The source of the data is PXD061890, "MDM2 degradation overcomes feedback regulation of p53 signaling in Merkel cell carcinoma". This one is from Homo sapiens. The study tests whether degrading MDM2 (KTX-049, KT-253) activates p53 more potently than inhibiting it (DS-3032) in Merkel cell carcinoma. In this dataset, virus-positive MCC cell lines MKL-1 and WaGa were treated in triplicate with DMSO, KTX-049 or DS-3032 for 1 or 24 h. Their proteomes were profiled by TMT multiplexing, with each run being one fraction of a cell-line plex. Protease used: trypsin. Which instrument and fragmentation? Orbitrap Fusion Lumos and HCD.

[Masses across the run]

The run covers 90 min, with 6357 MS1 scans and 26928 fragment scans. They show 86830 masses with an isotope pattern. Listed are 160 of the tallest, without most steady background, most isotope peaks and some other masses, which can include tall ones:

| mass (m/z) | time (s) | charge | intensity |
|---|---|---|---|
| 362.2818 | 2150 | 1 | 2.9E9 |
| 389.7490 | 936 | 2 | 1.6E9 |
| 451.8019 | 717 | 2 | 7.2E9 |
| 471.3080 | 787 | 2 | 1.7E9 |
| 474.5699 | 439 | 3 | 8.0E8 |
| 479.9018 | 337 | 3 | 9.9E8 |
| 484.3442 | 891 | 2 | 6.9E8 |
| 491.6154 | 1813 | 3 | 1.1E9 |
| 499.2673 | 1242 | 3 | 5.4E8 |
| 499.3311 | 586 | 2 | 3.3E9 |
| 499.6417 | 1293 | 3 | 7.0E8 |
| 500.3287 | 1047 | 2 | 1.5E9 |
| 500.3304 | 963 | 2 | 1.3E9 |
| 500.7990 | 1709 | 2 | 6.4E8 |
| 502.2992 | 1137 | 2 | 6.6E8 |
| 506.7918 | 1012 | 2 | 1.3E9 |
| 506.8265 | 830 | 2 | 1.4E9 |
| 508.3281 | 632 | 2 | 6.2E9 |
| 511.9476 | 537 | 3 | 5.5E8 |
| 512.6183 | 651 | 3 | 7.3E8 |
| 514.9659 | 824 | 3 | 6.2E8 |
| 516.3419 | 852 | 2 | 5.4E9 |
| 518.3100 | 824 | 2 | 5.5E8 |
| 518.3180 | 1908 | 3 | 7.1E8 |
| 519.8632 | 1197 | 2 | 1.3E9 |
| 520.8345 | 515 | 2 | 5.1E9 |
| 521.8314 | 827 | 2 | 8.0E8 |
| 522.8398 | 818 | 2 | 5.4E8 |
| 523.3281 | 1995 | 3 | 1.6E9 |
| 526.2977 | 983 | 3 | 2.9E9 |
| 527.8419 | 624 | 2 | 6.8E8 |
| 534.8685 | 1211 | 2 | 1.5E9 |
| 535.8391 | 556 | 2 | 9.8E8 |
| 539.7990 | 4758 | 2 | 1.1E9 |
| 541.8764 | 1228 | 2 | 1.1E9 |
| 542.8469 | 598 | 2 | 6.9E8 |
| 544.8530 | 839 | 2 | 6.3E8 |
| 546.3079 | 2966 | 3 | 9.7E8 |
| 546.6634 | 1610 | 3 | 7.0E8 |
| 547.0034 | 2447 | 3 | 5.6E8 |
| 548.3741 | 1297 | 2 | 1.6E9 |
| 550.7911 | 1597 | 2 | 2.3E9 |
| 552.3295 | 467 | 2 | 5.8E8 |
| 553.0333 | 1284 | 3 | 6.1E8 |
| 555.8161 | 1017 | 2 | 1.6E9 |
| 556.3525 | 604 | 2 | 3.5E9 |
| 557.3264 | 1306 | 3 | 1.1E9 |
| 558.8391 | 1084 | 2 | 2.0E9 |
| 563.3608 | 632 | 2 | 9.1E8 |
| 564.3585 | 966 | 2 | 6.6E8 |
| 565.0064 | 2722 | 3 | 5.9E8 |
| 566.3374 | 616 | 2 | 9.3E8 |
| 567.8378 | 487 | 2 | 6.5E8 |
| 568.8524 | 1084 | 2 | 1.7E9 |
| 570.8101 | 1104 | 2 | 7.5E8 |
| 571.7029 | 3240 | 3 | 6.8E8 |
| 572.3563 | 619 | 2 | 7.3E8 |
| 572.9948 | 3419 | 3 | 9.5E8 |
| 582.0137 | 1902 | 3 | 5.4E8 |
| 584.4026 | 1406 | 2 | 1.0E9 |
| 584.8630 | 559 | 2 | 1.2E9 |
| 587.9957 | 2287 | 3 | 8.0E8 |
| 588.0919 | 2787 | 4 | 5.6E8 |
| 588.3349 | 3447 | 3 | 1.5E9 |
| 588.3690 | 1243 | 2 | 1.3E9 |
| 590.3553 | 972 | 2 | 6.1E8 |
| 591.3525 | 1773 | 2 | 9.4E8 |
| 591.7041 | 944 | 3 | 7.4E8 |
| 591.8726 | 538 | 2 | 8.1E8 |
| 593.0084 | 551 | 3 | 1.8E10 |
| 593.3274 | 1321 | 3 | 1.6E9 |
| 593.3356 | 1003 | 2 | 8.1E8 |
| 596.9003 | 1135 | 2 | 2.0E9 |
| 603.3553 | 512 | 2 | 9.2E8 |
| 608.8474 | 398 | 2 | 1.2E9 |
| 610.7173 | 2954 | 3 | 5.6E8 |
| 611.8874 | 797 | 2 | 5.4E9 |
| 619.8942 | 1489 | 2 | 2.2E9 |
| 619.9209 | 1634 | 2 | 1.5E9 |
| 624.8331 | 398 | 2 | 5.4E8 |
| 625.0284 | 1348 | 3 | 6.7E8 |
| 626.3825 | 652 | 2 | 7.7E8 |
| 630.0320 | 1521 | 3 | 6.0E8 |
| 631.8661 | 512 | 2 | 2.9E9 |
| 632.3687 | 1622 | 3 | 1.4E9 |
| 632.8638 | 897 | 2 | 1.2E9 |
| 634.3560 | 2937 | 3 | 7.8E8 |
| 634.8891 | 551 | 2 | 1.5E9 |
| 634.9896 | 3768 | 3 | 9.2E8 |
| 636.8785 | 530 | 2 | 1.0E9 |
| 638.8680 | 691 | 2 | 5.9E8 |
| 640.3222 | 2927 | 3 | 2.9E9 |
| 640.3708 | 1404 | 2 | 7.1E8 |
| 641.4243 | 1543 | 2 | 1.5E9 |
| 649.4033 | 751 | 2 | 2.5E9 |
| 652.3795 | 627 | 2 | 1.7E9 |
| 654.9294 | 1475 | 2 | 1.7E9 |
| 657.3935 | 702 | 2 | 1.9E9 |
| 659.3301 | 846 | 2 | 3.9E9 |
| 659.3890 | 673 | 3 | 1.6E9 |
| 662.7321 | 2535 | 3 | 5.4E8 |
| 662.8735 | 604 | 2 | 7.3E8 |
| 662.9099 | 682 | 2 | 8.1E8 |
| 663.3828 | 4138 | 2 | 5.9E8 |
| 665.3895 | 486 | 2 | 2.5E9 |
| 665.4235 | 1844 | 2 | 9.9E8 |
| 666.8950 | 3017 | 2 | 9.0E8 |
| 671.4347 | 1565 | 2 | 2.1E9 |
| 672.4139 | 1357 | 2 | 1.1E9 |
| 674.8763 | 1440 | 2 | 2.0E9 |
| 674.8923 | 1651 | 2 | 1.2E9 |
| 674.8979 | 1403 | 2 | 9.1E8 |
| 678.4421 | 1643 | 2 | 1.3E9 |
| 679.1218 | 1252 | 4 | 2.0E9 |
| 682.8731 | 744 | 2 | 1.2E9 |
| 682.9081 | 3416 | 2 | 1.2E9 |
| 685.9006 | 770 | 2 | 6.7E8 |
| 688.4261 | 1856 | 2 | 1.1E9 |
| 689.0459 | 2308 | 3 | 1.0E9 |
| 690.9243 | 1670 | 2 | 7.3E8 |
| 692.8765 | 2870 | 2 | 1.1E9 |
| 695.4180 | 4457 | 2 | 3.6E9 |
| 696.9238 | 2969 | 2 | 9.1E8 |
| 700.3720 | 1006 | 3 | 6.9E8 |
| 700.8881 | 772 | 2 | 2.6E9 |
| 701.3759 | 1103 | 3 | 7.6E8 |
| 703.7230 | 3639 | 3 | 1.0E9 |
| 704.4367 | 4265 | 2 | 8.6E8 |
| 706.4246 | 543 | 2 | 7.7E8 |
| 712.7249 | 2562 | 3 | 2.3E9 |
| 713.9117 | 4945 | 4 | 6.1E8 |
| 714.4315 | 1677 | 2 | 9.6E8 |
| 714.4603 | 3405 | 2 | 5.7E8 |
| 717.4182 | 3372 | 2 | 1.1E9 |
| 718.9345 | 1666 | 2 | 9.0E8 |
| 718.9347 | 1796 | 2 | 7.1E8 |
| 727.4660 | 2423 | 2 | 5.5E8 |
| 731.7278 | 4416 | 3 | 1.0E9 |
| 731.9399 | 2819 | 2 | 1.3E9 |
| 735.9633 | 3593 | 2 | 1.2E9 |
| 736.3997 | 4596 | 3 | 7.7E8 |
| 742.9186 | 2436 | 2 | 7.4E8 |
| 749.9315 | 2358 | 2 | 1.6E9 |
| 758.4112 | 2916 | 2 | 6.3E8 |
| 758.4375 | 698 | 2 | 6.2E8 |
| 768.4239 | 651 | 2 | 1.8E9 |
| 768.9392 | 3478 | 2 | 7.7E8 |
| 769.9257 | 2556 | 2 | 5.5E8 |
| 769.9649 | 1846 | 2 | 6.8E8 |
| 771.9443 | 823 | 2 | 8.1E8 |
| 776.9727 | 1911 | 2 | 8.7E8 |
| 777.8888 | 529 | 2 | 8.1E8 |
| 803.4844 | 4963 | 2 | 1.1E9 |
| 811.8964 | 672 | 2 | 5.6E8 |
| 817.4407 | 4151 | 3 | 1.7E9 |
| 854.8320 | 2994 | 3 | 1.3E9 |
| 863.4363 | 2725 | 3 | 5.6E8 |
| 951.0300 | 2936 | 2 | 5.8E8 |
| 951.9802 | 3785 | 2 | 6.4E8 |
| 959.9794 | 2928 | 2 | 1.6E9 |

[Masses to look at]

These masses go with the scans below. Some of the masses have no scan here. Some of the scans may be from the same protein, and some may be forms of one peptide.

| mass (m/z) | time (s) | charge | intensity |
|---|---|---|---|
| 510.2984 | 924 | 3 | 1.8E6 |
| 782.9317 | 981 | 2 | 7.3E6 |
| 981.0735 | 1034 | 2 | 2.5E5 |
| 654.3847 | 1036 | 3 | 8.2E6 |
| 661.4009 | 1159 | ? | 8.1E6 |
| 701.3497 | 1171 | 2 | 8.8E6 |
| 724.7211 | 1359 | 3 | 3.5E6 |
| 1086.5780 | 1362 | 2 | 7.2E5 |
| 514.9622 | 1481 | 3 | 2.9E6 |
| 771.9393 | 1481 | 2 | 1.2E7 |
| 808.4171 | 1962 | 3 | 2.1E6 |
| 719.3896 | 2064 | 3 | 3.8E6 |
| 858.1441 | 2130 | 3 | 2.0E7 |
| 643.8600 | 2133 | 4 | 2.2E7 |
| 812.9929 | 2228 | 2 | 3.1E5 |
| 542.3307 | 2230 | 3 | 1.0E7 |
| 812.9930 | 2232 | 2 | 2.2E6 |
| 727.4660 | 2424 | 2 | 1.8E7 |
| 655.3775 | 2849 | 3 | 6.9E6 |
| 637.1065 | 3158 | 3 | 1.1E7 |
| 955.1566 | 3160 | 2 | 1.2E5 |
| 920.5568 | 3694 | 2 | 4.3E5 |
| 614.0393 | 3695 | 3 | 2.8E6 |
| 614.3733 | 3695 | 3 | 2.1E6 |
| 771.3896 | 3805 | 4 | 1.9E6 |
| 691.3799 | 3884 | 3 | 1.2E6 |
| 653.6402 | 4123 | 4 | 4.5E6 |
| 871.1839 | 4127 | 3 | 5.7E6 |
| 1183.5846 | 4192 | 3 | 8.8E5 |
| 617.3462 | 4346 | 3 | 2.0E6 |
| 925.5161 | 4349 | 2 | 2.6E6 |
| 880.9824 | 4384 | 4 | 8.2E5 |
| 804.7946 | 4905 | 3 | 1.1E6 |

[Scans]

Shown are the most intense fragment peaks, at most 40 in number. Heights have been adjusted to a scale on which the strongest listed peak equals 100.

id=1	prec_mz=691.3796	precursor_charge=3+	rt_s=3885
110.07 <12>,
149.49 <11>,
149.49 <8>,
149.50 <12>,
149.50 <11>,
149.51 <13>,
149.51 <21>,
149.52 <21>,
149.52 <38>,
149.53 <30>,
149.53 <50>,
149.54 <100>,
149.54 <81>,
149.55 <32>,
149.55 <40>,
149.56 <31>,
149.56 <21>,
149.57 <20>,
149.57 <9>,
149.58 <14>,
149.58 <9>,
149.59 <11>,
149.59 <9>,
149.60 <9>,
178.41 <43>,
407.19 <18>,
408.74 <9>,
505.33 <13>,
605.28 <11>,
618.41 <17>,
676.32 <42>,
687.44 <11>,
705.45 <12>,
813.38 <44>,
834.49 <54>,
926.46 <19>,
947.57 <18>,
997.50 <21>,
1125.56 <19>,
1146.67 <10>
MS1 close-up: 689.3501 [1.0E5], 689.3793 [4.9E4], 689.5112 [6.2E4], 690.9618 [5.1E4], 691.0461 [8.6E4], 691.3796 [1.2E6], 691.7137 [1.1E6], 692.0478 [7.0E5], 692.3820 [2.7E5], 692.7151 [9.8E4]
Likeliest peptide: (+304.21)-SLLSEIQALHAQMNGR
Reliability: near certain, 99%
From: A-kinase anchor protein 9 (AKAP9, Q99996)
Fragment assignments:
y5	605.28
y6	676.32
y7	813.38
y7²⁺	407.19
y8	926.46
y9	997.50
y10	1125.56
b2	505.33
b3	618.41
b4	705.45
b5	834.49
b6	947.57
b8	1146.67
b4-H2O	687.44
immonium H	110.07

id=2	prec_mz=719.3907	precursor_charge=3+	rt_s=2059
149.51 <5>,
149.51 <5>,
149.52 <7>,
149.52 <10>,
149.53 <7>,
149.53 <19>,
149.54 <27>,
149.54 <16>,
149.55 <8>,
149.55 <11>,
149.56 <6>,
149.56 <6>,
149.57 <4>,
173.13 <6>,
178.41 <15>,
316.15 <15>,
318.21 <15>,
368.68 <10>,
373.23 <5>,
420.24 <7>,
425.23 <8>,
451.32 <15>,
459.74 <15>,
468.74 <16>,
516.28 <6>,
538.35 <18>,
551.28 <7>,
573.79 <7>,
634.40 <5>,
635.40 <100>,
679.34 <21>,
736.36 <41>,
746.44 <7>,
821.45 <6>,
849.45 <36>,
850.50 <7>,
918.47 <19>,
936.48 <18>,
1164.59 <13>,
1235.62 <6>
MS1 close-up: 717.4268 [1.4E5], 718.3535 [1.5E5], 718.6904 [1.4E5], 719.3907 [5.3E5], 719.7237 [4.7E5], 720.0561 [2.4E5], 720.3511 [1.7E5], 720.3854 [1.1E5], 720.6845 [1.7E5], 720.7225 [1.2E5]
Likeliest peptide: (+304.21)-DMQGLSLDAASQPSK(+304.21)
Reliability: near certain, 99%
From: Multivesicular body subunit 12A (MVB12A, Q96EY5)
Fragment assignments:
y1	451.32
y2	538.35
y3	635.40
y3²⁺	318.21
y5	850.50
b1	420.24
b2	551.28
b3	679.34
b4	736.36
b5	849.45
b6	936.48
b8	1164.59
b9	1235.62
y4-NH3	746.44
y4-H2O²⁺	373.23
b6-H2O	918.47
a5	821.45
internal-SLD	316.15

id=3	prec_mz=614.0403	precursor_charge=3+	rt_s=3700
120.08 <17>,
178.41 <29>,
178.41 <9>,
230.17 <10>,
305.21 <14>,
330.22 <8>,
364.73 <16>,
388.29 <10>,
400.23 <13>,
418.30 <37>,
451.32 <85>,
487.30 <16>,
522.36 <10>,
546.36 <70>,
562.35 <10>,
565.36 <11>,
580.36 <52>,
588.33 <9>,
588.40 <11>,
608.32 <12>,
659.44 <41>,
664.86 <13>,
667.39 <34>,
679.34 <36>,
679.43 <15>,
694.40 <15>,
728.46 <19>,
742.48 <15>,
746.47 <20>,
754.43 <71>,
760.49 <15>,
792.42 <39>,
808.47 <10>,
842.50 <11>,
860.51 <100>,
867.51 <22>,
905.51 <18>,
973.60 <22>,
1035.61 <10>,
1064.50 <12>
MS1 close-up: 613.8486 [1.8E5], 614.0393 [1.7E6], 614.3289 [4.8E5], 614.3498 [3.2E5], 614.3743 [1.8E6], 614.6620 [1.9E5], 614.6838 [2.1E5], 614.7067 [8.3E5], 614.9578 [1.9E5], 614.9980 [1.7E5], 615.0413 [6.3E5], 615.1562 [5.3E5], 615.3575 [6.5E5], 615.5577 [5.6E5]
Likeliest peptide: (+304.21)-IQLSNILSSEK(+304.21)
Reliability: near certain, 99%
From: Centrosomal protein of 120 kDa (CEP120, Q8N960)
Fragment assignments:
y1	451.32
y2	580.36
y3	667.39
y4	754.43
y5	867.51
b1	418.30
b2	546.36
b3	659.44
b4	746.47
b5	860.51
b6	973.60
y2-H2O	562.35
b4-H2O	728.46
b5-H2O	842.50
whole tag	305.21

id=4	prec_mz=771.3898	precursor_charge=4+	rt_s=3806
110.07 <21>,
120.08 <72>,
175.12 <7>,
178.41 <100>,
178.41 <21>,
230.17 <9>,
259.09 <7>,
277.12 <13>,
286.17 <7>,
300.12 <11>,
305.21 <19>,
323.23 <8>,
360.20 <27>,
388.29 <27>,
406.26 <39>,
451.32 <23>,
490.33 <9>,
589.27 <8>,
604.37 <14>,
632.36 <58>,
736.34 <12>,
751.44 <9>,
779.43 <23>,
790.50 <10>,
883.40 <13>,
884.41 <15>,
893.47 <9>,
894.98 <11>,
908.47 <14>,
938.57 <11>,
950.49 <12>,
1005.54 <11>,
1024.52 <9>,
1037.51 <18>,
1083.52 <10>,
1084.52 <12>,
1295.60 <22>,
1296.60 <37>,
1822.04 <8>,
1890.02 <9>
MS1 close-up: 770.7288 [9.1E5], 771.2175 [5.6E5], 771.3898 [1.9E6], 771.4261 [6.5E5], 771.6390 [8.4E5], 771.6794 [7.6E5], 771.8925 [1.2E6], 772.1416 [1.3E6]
Likeliest peptide: (+304.21)-TPEFEEFNGK(+304.21)PDSLFFNDGQR
Reliability: near certain, 99%
From: Anoctamin-6 (ANO6, Q4KMQ2)
Fragment assignments:
y1	175.12
y3	360.20
y5	589.27
y6	736.34
y7	883.40
y9	1083.52
y11	1295.60
b1	406.26
b3	632.36
b4	779.43
b5	908.47
b6	1037.51
internal-EE	259.09
internal-EF	277.12
internal-PDS	300.12
internal-GK(+304.21)	490.33
internal-NGK(+304.21)	604.37
internal-FNGK(+304.21)	751.44
immonium F	120.08
whole tag	305.21
y7 iso1	884.41
y9 iso1	1084.52

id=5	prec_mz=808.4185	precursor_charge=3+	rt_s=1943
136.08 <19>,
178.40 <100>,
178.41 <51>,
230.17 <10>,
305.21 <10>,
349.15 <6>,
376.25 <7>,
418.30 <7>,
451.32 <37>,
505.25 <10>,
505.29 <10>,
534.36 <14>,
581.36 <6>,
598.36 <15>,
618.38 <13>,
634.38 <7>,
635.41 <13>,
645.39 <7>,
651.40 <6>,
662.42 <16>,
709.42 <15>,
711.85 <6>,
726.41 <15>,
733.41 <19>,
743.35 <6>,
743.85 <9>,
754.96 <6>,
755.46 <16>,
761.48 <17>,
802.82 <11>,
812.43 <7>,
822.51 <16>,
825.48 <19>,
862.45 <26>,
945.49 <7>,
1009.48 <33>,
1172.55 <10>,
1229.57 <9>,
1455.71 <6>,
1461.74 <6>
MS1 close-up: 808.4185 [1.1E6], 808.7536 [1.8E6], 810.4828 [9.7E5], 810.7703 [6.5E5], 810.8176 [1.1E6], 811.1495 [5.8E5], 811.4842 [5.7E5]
Likeliest peptide: (+304.21)-AELDEM(+15.99)YGQQIVQM(+15.99)K(+304.21)
Reliability: near certain, 99%
From: A-kinase anchor protein 9 (AKAP9, Q99996)
Fragment assignments:
y1	451.32
y2	598.36
y3	726.41
y4	825.48
b1	376.25
b2	505.29
b3	618.38
b4	733.41
b5	862.45
b6	1009.48
b7	1172.55
b8	1229.57
y2-CH4SO	534.36
y3-CH4SO	662.42
y4-CH4SO	761.48
b6-CH4SO	945.49
internal-YGQ	349.15
immonium Y	136.08
whole tag	305.21

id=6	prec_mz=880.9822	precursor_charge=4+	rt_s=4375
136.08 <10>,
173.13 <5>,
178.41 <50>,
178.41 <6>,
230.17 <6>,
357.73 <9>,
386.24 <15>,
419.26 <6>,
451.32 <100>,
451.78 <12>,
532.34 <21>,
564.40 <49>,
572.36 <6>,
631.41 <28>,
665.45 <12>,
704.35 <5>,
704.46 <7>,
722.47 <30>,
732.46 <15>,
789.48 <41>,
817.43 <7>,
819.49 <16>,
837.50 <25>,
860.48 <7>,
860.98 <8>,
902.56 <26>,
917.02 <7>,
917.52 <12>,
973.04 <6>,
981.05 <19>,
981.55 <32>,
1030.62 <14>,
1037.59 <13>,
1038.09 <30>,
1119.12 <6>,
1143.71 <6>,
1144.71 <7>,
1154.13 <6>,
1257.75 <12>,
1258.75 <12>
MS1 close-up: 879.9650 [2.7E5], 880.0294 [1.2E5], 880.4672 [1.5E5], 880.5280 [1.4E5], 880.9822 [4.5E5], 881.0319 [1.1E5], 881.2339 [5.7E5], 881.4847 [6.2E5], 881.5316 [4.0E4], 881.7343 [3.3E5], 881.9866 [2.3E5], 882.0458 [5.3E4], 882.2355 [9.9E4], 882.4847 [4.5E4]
Likeliest peptide: (+304.21)-NLVTGIQLNPNNHLQLYSC(+57.02)SLDGTIK(+304.21)
Reliability: near certain, 99%
From: WD repeat-containing protein 75 (WDR75, Q8IWA0)
Fragment assignments:
y1	451.32
y2	564.40
y3	665.45
y4	722.47
y5	837.50
b1	419.26
b2	532.34
b3	631.41
b4	732.46
b5	789.48
b6	902.56
b7	1030.62
b8	1143.71
b9	1257.75
b13²⁺	860.48
b14²⁺	917.02
b15²⁺	981.05
b16²⁺	1037.59
b17²⁺	1119.12
y4-H2O	704.46
y5-H2O	819.49
b18-NH3²⁺	1154.13
internal-PNNHLQ	704.35
immonium Y	136.08
b13²⁺ iso1	860.98
b14²⁺ iso1	917.52
b15²⁺ iso1	981.55
b16²⁺ iso1	1038.09
b8 iso1	1144.71
b9 iso1	1258.75

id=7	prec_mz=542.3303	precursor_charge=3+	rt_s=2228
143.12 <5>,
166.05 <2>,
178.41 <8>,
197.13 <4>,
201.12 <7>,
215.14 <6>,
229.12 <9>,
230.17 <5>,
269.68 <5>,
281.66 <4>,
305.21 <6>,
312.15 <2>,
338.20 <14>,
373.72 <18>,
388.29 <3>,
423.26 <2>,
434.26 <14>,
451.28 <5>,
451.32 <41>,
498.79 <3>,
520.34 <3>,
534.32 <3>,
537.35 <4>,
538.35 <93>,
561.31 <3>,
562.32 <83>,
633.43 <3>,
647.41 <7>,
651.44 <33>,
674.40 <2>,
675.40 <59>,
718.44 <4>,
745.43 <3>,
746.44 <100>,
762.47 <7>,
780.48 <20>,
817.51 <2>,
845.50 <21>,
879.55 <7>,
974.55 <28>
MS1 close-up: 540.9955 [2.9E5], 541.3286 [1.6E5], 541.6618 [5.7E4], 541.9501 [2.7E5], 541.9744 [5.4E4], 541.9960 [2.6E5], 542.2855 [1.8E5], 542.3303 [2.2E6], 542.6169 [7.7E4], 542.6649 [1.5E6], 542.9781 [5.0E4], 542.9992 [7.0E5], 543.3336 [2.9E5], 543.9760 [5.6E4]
Likeliest peptide: (+304.21)-EQLAVELSK(+304.21)
Reliability: near certain, 99%
From: A-kinase anchor protein 9 (AKAP9, Q99996)
Fragment assignments:
y1	451.32
y2	538.35
y2²⁺	269.68
y3	651.44
y4	780.48
y5	879.55
b1	434.26
b2	562.32
b3	675.40
b4	746.44
b5	845.50
b6	974.55
y2-H2O	520.34
y3-H2O	633.43
y4-H2O	762.47
a2	534.32
a3	647.41
a4	718.44
a5	817.51
internal-LS	201.12
internal-VE	229.12
whole tag	305.21

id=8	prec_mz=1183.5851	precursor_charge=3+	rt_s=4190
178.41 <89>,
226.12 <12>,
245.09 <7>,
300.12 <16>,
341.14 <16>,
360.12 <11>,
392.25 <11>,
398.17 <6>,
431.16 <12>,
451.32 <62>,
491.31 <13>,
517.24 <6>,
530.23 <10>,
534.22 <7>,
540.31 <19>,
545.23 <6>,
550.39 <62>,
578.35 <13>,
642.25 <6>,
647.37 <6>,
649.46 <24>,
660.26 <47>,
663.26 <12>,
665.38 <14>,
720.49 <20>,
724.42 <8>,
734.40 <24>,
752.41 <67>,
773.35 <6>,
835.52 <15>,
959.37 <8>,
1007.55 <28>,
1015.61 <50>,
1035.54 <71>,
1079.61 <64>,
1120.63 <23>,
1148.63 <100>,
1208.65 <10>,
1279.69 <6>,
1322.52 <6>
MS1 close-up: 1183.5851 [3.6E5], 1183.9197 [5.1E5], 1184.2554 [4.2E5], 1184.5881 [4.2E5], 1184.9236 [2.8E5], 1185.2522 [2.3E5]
Likeliest peptide: (+304.21)-SVSSSPWLPQDGFDPSDYAEPM(+15.99)DAVVK(+304.21)
Reliability: very likely, 95%
From: Rho GTPase-activating protein 35 (ARHGAP35, Q9NRY4)
Fragment assignments:
y1	451.32
y2	550.39
y3	649.46
y4	720.49
y5	835.52
y7	1079.61
y7²⁺	540.31
y8	1208.65
y9	1279.69
b1	392.25
b2	491.31
b3	578.35
b4	665.38
b5	752.41
b7	1035.54
b8	1148.63
y7-CH4SO	1015.61
b4-H2O	647.37
b5-H2O	734.40
a5	724.42
a7	1007.55
a8	1120.63
internal-PQ	226.12
internal-PM(+15.99)	245.09
internal-DPS	300.12
internal-PQD	341.14
internal-PM(+15.99)D	360.12
internal-PQDG	398.17
internal-PM(+15.99)DA	431.16
internal-PM(+15.99)DAV	530.23
internal-PSDYA	534.22
internal-PQDGF	545.23
internal-PQDGFD	660.26
internal-PSDYAE	663.26

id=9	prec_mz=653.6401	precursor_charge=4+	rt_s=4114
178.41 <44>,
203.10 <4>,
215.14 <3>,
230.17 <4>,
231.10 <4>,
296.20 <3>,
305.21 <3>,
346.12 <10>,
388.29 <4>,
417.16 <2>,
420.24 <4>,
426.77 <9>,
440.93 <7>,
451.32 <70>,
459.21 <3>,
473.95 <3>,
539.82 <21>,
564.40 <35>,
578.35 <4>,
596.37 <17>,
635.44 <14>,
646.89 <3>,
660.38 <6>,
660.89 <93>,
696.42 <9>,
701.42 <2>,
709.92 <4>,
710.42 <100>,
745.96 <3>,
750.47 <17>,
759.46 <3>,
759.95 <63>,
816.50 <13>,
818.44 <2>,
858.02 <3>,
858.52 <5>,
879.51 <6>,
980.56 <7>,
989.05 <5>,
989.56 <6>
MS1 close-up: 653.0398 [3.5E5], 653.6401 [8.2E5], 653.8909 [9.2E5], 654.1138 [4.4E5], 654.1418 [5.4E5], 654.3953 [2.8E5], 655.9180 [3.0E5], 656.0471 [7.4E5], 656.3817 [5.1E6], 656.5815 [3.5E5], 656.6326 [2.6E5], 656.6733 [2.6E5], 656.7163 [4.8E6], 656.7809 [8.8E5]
Likeliest peptide: (+304.21)-DK(+304.21)PELEVVLTEDALK(+304.21)
Reliability: near certain, 99%
From: A-kinase anchor protein 9 (AKAP9, Q99996)
Fragment assignments:
y1	451.32
y2	564.40
y3	635.44
y4	750.47
y5	879.51
y6	980.56
b1	420.24
b2²⁺	426.77
b4²⁺	539.82
b5²⁺	596.37
b6²⁺	660.89
b7²⁺	710.42
b8²⁺	759.95
b9²⁺	816.50
b12²⁺	989.05
b7-H2O²⁺	701.42
b10-H2O²⁺	858.02
internal-TE-CO	203.10
internal-LT	215.14
internal-TE	231.10
internal-TED	346.12
internal-TEDA	417.16
internal-LTED	459.21
whole tag	305.21
b10-H2O²⁺ iso1	858.52
b12²⁺ iso1	989.56

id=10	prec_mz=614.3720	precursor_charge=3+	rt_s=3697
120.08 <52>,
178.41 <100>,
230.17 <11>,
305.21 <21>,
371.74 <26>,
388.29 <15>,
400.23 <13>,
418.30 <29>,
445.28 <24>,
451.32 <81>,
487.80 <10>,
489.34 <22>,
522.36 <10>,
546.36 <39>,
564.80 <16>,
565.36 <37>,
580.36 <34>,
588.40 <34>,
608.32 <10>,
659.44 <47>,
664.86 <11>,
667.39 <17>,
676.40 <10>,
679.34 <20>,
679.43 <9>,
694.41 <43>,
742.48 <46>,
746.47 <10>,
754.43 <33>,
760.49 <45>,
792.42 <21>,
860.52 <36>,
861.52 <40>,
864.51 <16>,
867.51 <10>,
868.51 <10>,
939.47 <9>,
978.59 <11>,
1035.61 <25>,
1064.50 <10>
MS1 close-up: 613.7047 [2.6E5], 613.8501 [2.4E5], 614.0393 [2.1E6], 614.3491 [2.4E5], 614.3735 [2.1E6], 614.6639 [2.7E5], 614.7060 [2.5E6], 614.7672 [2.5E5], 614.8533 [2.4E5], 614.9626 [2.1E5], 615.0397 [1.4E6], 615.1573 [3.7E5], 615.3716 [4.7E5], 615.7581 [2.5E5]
Likeliest peptide: (+304.21)-IQLSNILSSEK(+304.21) selected as M+1
Reliability: near certain, 99%
From: Centrosomal protein of 120 kDa (CEP120, Q8N960)
Fragment assignments:
y1	451.32
y2	580.36
y3	667.39
y4	754.43
y5	867.51
b1	418.30
b2	546.36
b3	659.44
b4	746.47
b5	860.52
whole tag	305.21
b5 iso1	861.52
y5 iso1	868.51

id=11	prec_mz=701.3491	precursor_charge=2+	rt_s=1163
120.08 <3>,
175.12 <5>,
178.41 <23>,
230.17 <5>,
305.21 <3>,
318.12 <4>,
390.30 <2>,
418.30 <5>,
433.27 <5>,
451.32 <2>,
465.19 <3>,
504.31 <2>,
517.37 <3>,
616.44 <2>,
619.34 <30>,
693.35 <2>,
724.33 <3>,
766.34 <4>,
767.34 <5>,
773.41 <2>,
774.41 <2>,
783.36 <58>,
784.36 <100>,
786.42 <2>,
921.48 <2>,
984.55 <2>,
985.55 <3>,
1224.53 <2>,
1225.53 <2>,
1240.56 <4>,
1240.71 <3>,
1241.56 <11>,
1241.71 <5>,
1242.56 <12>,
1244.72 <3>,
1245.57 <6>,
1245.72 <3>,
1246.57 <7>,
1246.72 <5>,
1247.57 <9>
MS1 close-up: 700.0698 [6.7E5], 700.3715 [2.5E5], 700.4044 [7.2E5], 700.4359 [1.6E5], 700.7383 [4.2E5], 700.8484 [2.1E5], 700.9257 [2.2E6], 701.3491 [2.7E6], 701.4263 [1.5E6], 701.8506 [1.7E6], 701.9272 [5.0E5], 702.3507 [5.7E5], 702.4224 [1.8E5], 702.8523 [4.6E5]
Likeliest peptide: (+304.21)-QADPGFFC(+57.02)R
Reliability: near certain, 99%
From: Phosphomevalonate kinase (PMVK, Q15126)
Fragment assignments:
y1	175.12
y6	783.36
b1	433.27
b2	504.31
b3	619.34
b5	773.41
y2-NH3	318.12
y3-NH3	465.19
y6-NH3	766.34
immonium F	120.08
whole tag	305.21

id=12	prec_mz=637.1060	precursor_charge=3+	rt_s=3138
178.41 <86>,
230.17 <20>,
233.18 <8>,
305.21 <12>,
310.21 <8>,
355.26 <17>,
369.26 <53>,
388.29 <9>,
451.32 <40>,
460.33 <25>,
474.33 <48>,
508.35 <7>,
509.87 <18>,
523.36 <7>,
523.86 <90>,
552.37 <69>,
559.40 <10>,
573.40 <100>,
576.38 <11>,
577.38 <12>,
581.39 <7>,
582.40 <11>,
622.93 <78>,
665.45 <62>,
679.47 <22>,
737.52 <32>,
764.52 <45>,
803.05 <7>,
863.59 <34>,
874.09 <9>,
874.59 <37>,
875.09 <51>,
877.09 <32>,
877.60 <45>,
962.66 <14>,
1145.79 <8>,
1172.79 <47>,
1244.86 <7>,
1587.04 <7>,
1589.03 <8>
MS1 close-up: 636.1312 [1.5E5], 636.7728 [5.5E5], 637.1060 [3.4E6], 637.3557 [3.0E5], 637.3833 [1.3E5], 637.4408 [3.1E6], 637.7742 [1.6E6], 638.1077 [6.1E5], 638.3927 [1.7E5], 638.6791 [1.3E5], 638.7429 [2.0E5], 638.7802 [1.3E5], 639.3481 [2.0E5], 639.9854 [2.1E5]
Likeliest peptide: (+304.21)-K(+304.21)PIVVVLTK(+304.21)
Reliability: near certain, 99%
From: Rho GTPase-activating protein 35 (ARHGAP35, Q9NRY4)
Fragment assignments:
y1	451.32
y2	552.37
y3	665.45
y4	764.52
y5	863.59
y6	962.66
y8	1172.79
b1	737.52
b1²⁺	369.26
b3²⁺	474.33
b4²⁺	523.86
b5	1145.79
b5²⁺	573.40
b6	1244.86
b6²⁺	622.93
b7²⁺	679.47
internal-PIV	310.21
internal-PIVVV	508.35
whole tag	305.21

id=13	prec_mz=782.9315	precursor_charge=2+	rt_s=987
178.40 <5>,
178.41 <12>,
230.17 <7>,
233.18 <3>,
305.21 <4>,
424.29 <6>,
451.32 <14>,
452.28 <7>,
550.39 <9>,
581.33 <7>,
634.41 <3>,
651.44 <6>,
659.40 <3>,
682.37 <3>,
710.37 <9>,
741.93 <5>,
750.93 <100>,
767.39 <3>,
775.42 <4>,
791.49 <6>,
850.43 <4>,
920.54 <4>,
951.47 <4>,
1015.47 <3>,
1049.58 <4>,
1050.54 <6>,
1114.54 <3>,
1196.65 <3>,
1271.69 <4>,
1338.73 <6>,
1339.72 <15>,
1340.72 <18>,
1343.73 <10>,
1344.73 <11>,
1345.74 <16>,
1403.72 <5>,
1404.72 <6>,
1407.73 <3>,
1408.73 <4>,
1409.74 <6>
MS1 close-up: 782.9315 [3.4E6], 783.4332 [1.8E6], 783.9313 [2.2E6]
Likeliest peptide: (+304.21)-FEEGM(+15.99)TVK(+304.21)
Reliability: near certain, 99%
From: S-adenosyl-L-methionine-dependent tRNA 4-demethylwyosine synthase TYW1B (TYW1B, Q6NUM6) (or a close relative)
Fragment assignments:
y1	451.32
y2	550.39
y3	651.44
b1	452.28
b2	581.33
b3	710.37
b4	767.39
b6	1015.47
b7	1114.54
y3-NH3	634.41
y5-CH4SO	791.49
y6-CH4SO	920.54
y7-CH4SO	1049.58
b5-CH4SO	850.43
b6-CH4SO	951.47
b7-CH4SO	1050.54
a1	424.29
a3	682.37
precursor-CH4SO²⁺	750.93
whole tag	305.21

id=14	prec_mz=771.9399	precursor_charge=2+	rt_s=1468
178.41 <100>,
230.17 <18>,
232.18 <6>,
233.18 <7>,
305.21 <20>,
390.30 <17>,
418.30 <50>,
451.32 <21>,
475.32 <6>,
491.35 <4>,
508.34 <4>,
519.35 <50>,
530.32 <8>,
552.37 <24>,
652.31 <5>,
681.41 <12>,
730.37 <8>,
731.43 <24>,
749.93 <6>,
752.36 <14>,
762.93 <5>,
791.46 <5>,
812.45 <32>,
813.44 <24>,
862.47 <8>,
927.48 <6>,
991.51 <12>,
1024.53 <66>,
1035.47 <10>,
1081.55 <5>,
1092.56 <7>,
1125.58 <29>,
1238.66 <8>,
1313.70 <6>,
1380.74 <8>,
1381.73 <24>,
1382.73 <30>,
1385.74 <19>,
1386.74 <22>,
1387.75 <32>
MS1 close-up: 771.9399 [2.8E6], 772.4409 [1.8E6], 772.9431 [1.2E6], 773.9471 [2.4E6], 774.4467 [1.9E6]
Likeliest peptide: (+304.21)-LTPDMETK(+304.21)
Reliability: near certain, 99%
From: Integrator complex subunit 3 (INTS3, Q68E01)
Fragment assignments:
y1	451.32
y2	552.37
y3	681.41
y4	812.45
y5	927.48
y6	1024.53
y7	1125.58
b1	418.30
b2	519.35
b4	731.43
b5	862.47
b6	991.51
b7	1092.56
a1	390.30
a2	491.35
precursor-H2O²⁺	762.93
whole tag	305.21

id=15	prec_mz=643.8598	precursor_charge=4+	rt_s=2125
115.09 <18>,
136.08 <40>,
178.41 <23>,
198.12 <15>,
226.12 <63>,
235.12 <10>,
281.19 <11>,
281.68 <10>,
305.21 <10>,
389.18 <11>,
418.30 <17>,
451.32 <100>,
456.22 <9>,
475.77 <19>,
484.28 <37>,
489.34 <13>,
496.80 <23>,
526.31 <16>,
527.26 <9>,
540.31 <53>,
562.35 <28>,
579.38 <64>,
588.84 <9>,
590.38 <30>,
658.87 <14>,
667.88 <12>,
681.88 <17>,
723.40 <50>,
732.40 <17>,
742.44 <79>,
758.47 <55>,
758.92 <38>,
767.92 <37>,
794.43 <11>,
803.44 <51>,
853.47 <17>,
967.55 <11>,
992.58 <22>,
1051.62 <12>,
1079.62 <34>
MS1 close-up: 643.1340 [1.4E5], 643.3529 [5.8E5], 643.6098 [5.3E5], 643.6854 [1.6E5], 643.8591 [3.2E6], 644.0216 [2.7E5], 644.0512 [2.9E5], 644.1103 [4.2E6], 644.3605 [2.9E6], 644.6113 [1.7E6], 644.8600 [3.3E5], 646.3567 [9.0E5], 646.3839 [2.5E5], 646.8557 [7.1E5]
Likeliest peptide: (+304.21)-IATPAPHSPWTAAPQYQK(+304.21)
Reliability: near certain, 99%
From: N-acetylglucosamine-6-sulfatase (GNS, P15586)
Fragment assignments:
y1	451.32
y2	579.38
y3	742.44
y5	967.55
y5²⁺	484.28
b1	418.30
b2	489.34
b3	590.38
b5	758.47
b7	992.58
b7²⁺	496.80
b8	1079.62
b8²⁺	540.31
b9²⁺	588.84
b10²⁺	681.88
b11²⁺	732.40
b12²⁺	767.92
b13²⁺	803.44
y2-NH3	562.35
y2-NH3²⁺	281.68
y4-NH3	853.47
y5-NH3²⁺	475.77
b11-H2O²⁺	723.40
b12-H2O²⁺	758.92
b13-H2O²⁺	794.43
a8	1051.62
internal-PQ-CO	198.12
internal-PQ	226.12
internal-PH	235.12
internal-PQY	389.18
internal-PWTA	456.22
internal-PWTAA	527.26
immonium Y	136.08
whole tag	305.21

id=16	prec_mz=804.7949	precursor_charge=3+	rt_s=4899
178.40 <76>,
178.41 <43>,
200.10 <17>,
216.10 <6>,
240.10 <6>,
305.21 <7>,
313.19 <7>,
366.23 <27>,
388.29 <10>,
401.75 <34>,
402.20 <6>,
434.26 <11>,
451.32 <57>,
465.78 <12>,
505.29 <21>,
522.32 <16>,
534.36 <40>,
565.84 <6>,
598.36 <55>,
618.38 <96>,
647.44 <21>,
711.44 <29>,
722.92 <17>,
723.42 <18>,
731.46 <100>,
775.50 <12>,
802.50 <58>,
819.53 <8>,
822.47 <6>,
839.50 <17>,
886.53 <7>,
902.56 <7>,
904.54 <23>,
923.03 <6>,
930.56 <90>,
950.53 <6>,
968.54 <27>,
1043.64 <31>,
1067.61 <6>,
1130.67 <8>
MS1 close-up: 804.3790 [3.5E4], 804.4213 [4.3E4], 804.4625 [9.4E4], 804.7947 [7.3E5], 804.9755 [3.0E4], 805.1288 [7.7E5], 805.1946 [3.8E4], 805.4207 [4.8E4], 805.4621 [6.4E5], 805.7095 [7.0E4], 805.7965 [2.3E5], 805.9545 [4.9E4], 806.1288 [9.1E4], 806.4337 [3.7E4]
Likeliest peptide: (+304.21)-EALIAQISTNVEQLM(+15.99)K(+304.21)
Reliability: near certain, 99%
From: IQ calmodulin-binding motif-containing protein 1 (IQCB1, Q15051)
Fragment assignments:
y1	451.32
y2	598.36
y3	711.44
y4	839.50
y5	968.54
y6	1067.61
b1	434.26
b2	505.29
b3	618.38
b4	731.46
b5	802.50
b6	930.56
b7	1043.64
b8	1130.67
y2-CH4SO	534.36
y3-CH4SO	647.44
y4-CH4SO	775.50
y4-NH3	822.47
y5-CH4SO	904.54
y5-H2O	950.53
a6	902.56
internal-AQ	200.10
internal-TN	216.10
internal-IAQ	313.19
internal-STNV	402.20
whole tag	305.21

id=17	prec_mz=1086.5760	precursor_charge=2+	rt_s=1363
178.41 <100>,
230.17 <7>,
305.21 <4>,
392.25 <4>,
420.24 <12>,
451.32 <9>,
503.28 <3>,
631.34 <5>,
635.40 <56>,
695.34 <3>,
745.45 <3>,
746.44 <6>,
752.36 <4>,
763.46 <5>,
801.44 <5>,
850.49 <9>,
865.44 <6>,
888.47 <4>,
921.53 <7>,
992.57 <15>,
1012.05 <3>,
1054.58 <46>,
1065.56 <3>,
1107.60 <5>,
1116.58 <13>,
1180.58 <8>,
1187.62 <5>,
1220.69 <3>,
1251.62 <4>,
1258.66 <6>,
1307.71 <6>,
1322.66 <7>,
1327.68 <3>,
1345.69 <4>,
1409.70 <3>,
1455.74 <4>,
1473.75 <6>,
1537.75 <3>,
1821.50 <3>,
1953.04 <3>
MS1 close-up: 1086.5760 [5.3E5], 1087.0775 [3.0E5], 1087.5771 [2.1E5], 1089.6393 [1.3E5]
Against scan 2, this peptide measures about 15.99 Da heavier. Shared peaks include that scan's b1, y1, y3 and y5. Shifted by that mass: that scan's b3 to 695.34, b4 to 752.36, b5 to 865.44, b8 to 1180.58, b9 to 1251.62.
Likeliest peptide: (+304.21)-DM(+15.99)QGLSLDAASQPSK(+304.21)
Reliability: near certain, 99%
From: Multivesicular body subunit 12A (MVB12A, Q96EY5)
Fragment assignments:
y1	451.32
y3	635.40
y4	763.46
y5	850.49
y6	921.53
y7	992.57
y8	1107.60
y9	1220.69
y10	1307.71
b1	420.24
b3	695.34
b4	752.36
b5	865.44
b7	1065.56
b8	1180.58
b9	1251.62
b10	1322.66
b11	1409.70
b12	1537.75
y4-H2O	745.45
y4-NH3	746.44
b2-CH4SO	503.28
b3-CH4SO	631.34
b5-CH4SO	801.44
b6-CH4SO	888.47
b8-CH4SO	1116.58
b9-CH4SO	1187.62
b10-CH4SO	1258.66
b11-CH4SO	1345.69
b12-CH4SO	1473.75
a1	392.25
precursor-CH4SO²⁺	1054.58
whole tag	305.21

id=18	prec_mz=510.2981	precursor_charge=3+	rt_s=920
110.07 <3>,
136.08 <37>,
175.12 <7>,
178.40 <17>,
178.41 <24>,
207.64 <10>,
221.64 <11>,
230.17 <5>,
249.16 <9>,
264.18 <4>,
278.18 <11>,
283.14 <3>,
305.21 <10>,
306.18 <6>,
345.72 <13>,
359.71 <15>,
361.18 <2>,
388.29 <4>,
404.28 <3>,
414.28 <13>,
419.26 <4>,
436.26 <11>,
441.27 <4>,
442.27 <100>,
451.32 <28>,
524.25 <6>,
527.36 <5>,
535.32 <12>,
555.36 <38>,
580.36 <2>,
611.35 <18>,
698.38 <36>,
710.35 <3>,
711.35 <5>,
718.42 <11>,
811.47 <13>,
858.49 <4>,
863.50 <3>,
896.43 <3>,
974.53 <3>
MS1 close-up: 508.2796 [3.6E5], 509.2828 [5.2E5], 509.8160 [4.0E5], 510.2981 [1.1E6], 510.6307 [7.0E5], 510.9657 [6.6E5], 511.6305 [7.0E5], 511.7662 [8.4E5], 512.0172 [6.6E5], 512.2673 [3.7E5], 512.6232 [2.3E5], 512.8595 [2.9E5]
Likeliest peptide: (+304.21)-HIYLSC(+57.02)K(+304.21)
Reliability: near certain, 99%
From: Protein EFR3 homolog B (EFR3B, Q9Y2G0)
Fragment assignments:
y1	451.32
y2	611.35
y2²⁺	306.18
y3	698.38
y4	811.47
y5	974.53
b1	442.27
b1²⁺	221.64
b2	555.36
b2²⁺	278.18
b3	718.42
b3²⁺	359.71
a1	414.28
a2	527.36
immonium H	110.07
immonium Y	136.08
whole tag	305.21

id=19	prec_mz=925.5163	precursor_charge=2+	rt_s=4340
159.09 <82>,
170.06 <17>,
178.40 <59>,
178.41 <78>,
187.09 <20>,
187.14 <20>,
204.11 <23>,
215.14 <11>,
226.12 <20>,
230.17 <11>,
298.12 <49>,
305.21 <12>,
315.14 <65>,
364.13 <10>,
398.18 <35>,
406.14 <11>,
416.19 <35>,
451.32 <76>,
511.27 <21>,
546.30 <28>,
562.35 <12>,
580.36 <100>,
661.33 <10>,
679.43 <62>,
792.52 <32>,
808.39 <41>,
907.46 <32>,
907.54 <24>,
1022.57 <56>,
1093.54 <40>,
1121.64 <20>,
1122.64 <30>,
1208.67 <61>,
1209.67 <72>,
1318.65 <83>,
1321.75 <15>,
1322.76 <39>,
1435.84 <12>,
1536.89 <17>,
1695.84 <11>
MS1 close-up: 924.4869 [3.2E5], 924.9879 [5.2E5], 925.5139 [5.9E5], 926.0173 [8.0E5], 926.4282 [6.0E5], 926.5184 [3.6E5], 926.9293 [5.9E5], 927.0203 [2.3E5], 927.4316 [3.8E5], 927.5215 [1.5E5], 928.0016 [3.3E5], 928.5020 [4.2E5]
Likeliest peptide: WQTLLSVDDLVEK(+304.21)
Reliability: near certain, 99%
From: N-acetylglucosamine-6-sulfatase (GNS, P15586)
Fragment assignments:
y1	451.32
y2	580.36
y3	679.43
y4	792.52
y5	907.54
y6	1022.57
y7	1121.64
y8	1208.67
y9	1321.75
b2	315.14
b3	416.19
y2-H2O	562.35
b2-NH3	298.12
b3-H2O	398.18
b4-H2O	511.27
internal-TL-CO	187.14
internal-TL	215.14
immonium W	159.09
whole tag	305.21
y8 iso1	1209.67

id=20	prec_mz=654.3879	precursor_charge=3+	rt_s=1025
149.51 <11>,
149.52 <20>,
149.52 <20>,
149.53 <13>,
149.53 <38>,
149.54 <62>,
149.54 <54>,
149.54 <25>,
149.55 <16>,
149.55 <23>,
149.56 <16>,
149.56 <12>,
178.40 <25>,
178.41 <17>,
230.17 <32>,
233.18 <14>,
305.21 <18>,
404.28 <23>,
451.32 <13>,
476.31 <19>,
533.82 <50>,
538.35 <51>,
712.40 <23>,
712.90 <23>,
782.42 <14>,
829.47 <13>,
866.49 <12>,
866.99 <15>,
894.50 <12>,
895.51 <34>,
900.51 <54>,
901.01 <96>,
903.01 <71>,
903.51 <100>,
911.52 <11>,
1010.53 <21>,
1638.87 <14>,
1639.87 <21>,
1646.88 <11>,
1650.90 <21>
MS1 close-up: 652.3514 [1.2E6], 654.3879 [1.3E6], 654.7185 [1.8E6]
Likeliest peptide: (+304.21)-VK(+304.21)DDLEDSK(+304.21)
Reliability: very likely, 90%
From: A-kinase anchor protein 9 (AKAP9, Q99996)
Fragment assignments:
y1	451.32
y2	538.35
y4	782.42
y5	895.51
y6	1010.53
b1	404.28
b3²⁺	476.31
b4²⁺	533.82
b7²⁺	712.40
whole tag	305.21
b7²⁺ iso1	712.90

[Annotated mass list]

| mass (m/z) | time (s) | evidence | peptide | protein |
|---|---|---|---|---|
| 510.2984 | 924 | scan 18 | (+304.21)-HIYLSC(+57.02)K(+304.21) | EFR3B |
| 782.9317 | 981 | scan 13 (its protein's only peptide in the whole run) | (+304.21)-FEEGM(+15.99)TVK(+304.21) | TYW1B (or a close relative) (rests on one peptide) |
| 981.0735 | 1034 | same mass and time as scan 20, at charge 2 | (+304.21)-VK(+304.21)DDLEDSK(+304.21) | AKAP9 |
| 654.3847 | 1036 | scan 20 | (+304.21)-VK(+304.21)DDLEDSK(+304.21) | AKAP9 |
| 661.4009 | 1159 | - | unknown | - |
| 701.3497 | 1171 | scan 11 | (+304.21)-QADPGFFC(+57.02)R | PMVK |
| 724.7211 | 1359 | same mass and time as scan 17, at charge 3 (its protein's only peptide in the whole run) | (+304.21)-DM(+15.99)QGLSLDAASQPSK(+304.21) | MVB12A (rests on one peptide) |
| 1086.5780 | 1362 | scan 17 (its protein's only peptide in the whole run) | (+304.21)-DM(+15.99)QGLSLDAASQPSK(+304.21) | MVB12A (rests on one peptide) |
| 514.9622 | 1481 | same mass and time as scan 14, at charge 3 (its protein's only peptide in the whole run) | (+304.21)-LTPDMETK(+304.21) | INTS3 (rests on one peptide) |
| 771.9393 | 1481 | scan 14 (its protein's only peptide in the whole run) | (+304.21)-LTPDMETK(+304.21) | INTS3 (rests on one peptide) |
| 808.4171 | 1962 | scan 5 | (+304.21)-AELDEM(+15.99)YGQQIVQM(+15.99)K(+304.21) | AKAP9 |
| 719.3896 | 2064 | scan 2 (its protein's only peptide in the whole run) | (+304.21)-DMQGLSLDAASQPSK(+304.21) | MVB12A (rests on one peptide) |
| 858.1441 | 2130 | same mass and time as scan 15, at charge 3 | (+304.21)-IATPAPHSPWTAAPQYQK(+304.21) | GNS |
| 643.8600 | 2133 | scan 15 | (+304.21)-IATPAPHSPWTAAPQYQK(+304.21) | GNS |
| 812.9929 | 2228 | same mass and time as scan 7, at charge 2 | (+304.21)-EQLAVELSK(+304.21) | AKAP9 |
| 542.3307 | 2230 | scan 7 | (+304.21)-EQLAVELSK(+304.21) | AKAP9 |
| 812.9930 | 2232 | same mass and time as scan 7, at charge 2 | (+304.21)-EQLAVELSK(+304.21) | AKAP9 |
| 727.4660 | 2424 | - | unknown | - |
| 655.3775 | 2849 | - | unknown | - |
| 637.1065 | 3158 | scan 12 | (+304.21)-K(+304.21)PIVVVLTK(+304.21) | ARHGAP35 |
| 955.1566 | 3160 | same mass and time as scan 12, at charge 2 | (+304.21)-K(+304.21)PIVVVLTK(+304.21) | ARHGAP35 |
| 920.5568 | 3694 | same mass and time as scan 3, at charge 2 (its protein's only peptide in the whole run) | (+304.21)-IQLSNILSSEK(+304.21) | CEP120 (rests on one peptide) |
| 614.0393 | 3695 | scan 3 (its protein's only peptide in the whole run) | (+304.21)-IQLSNILSSEK(+304.21) | CEP120 (rests on one peptide) |
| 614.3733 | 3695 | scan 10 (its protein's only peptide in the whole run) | (+304.21)-IQLSNILSSEK(+304.21) selected as M+1 | CEP120 (rests on one peptide) |
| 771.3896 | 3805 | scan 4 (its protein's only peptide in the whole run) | (+304.21)-TPEFEEFNGK(+304.21)PDSLFFNDGQR | ANO6 (rests on one peptide) |
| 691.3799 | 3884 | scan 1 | (+304.21)-SLLSEIQALHAQMNGR | AKAP9 |
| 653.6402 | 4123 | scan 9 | (+304.21)-DK(+304.21)PELEVVLTEDALK(+304.21) | AKAP9 |
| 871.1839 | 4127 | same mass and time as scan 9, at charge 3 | (+304.21)-DK(+304.21)PELEVVLTEDALK(+304.21) | AKAP9 |
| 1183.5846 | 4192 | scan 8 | (+304.21)-SVSSSPWLPQDGFDPSDYAEPM(+15.99)DAVVK(+304.21) | ARHGAP35 |
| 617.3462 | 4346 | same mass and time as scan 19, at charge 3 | WQTLLSVDDLVEK(+304.21) | GNS |
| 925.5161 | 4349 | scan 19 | WQTLLSVDDLVEK(+304.21) | GNS |
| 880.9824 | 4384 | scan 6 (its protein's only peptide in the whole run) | (+304.21)-NLVTGIQLNPNNHLQLYSC(+57.02)SLDGTIK(+304.21) | WDR75 (rests on one peptide) |
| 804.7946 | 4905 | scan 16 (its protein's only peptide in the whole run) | (+304.21)-EALIAQISTNVEQLM(+15.99)K(+304.21) | IQCB1 (rests on one peptide) |

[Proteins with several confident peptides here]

- Scans 1, 5, 7, 9 and 20: 5 peptides of A-kinase anchor protein 9 (AKAP9, Q99996). These scans cover residues 435-449, 874-882, 1911-1919, 2461-2475 and 3089-3104 of its 3907 residues.
- Scans 8 and 12: 2 peptides of Rho GTPase-activating protein 35 (ARHGAP35, Q9NRY4). These scans cover residues 193-201 and 1070-1096 of its 1499 residues.
- Scans 15 and 19: 2 peptides of N-acetylglucosamine-6-sulfatase (GNS, P15586). These scans cover residues 229-246 and 293-305 of its 552 residues.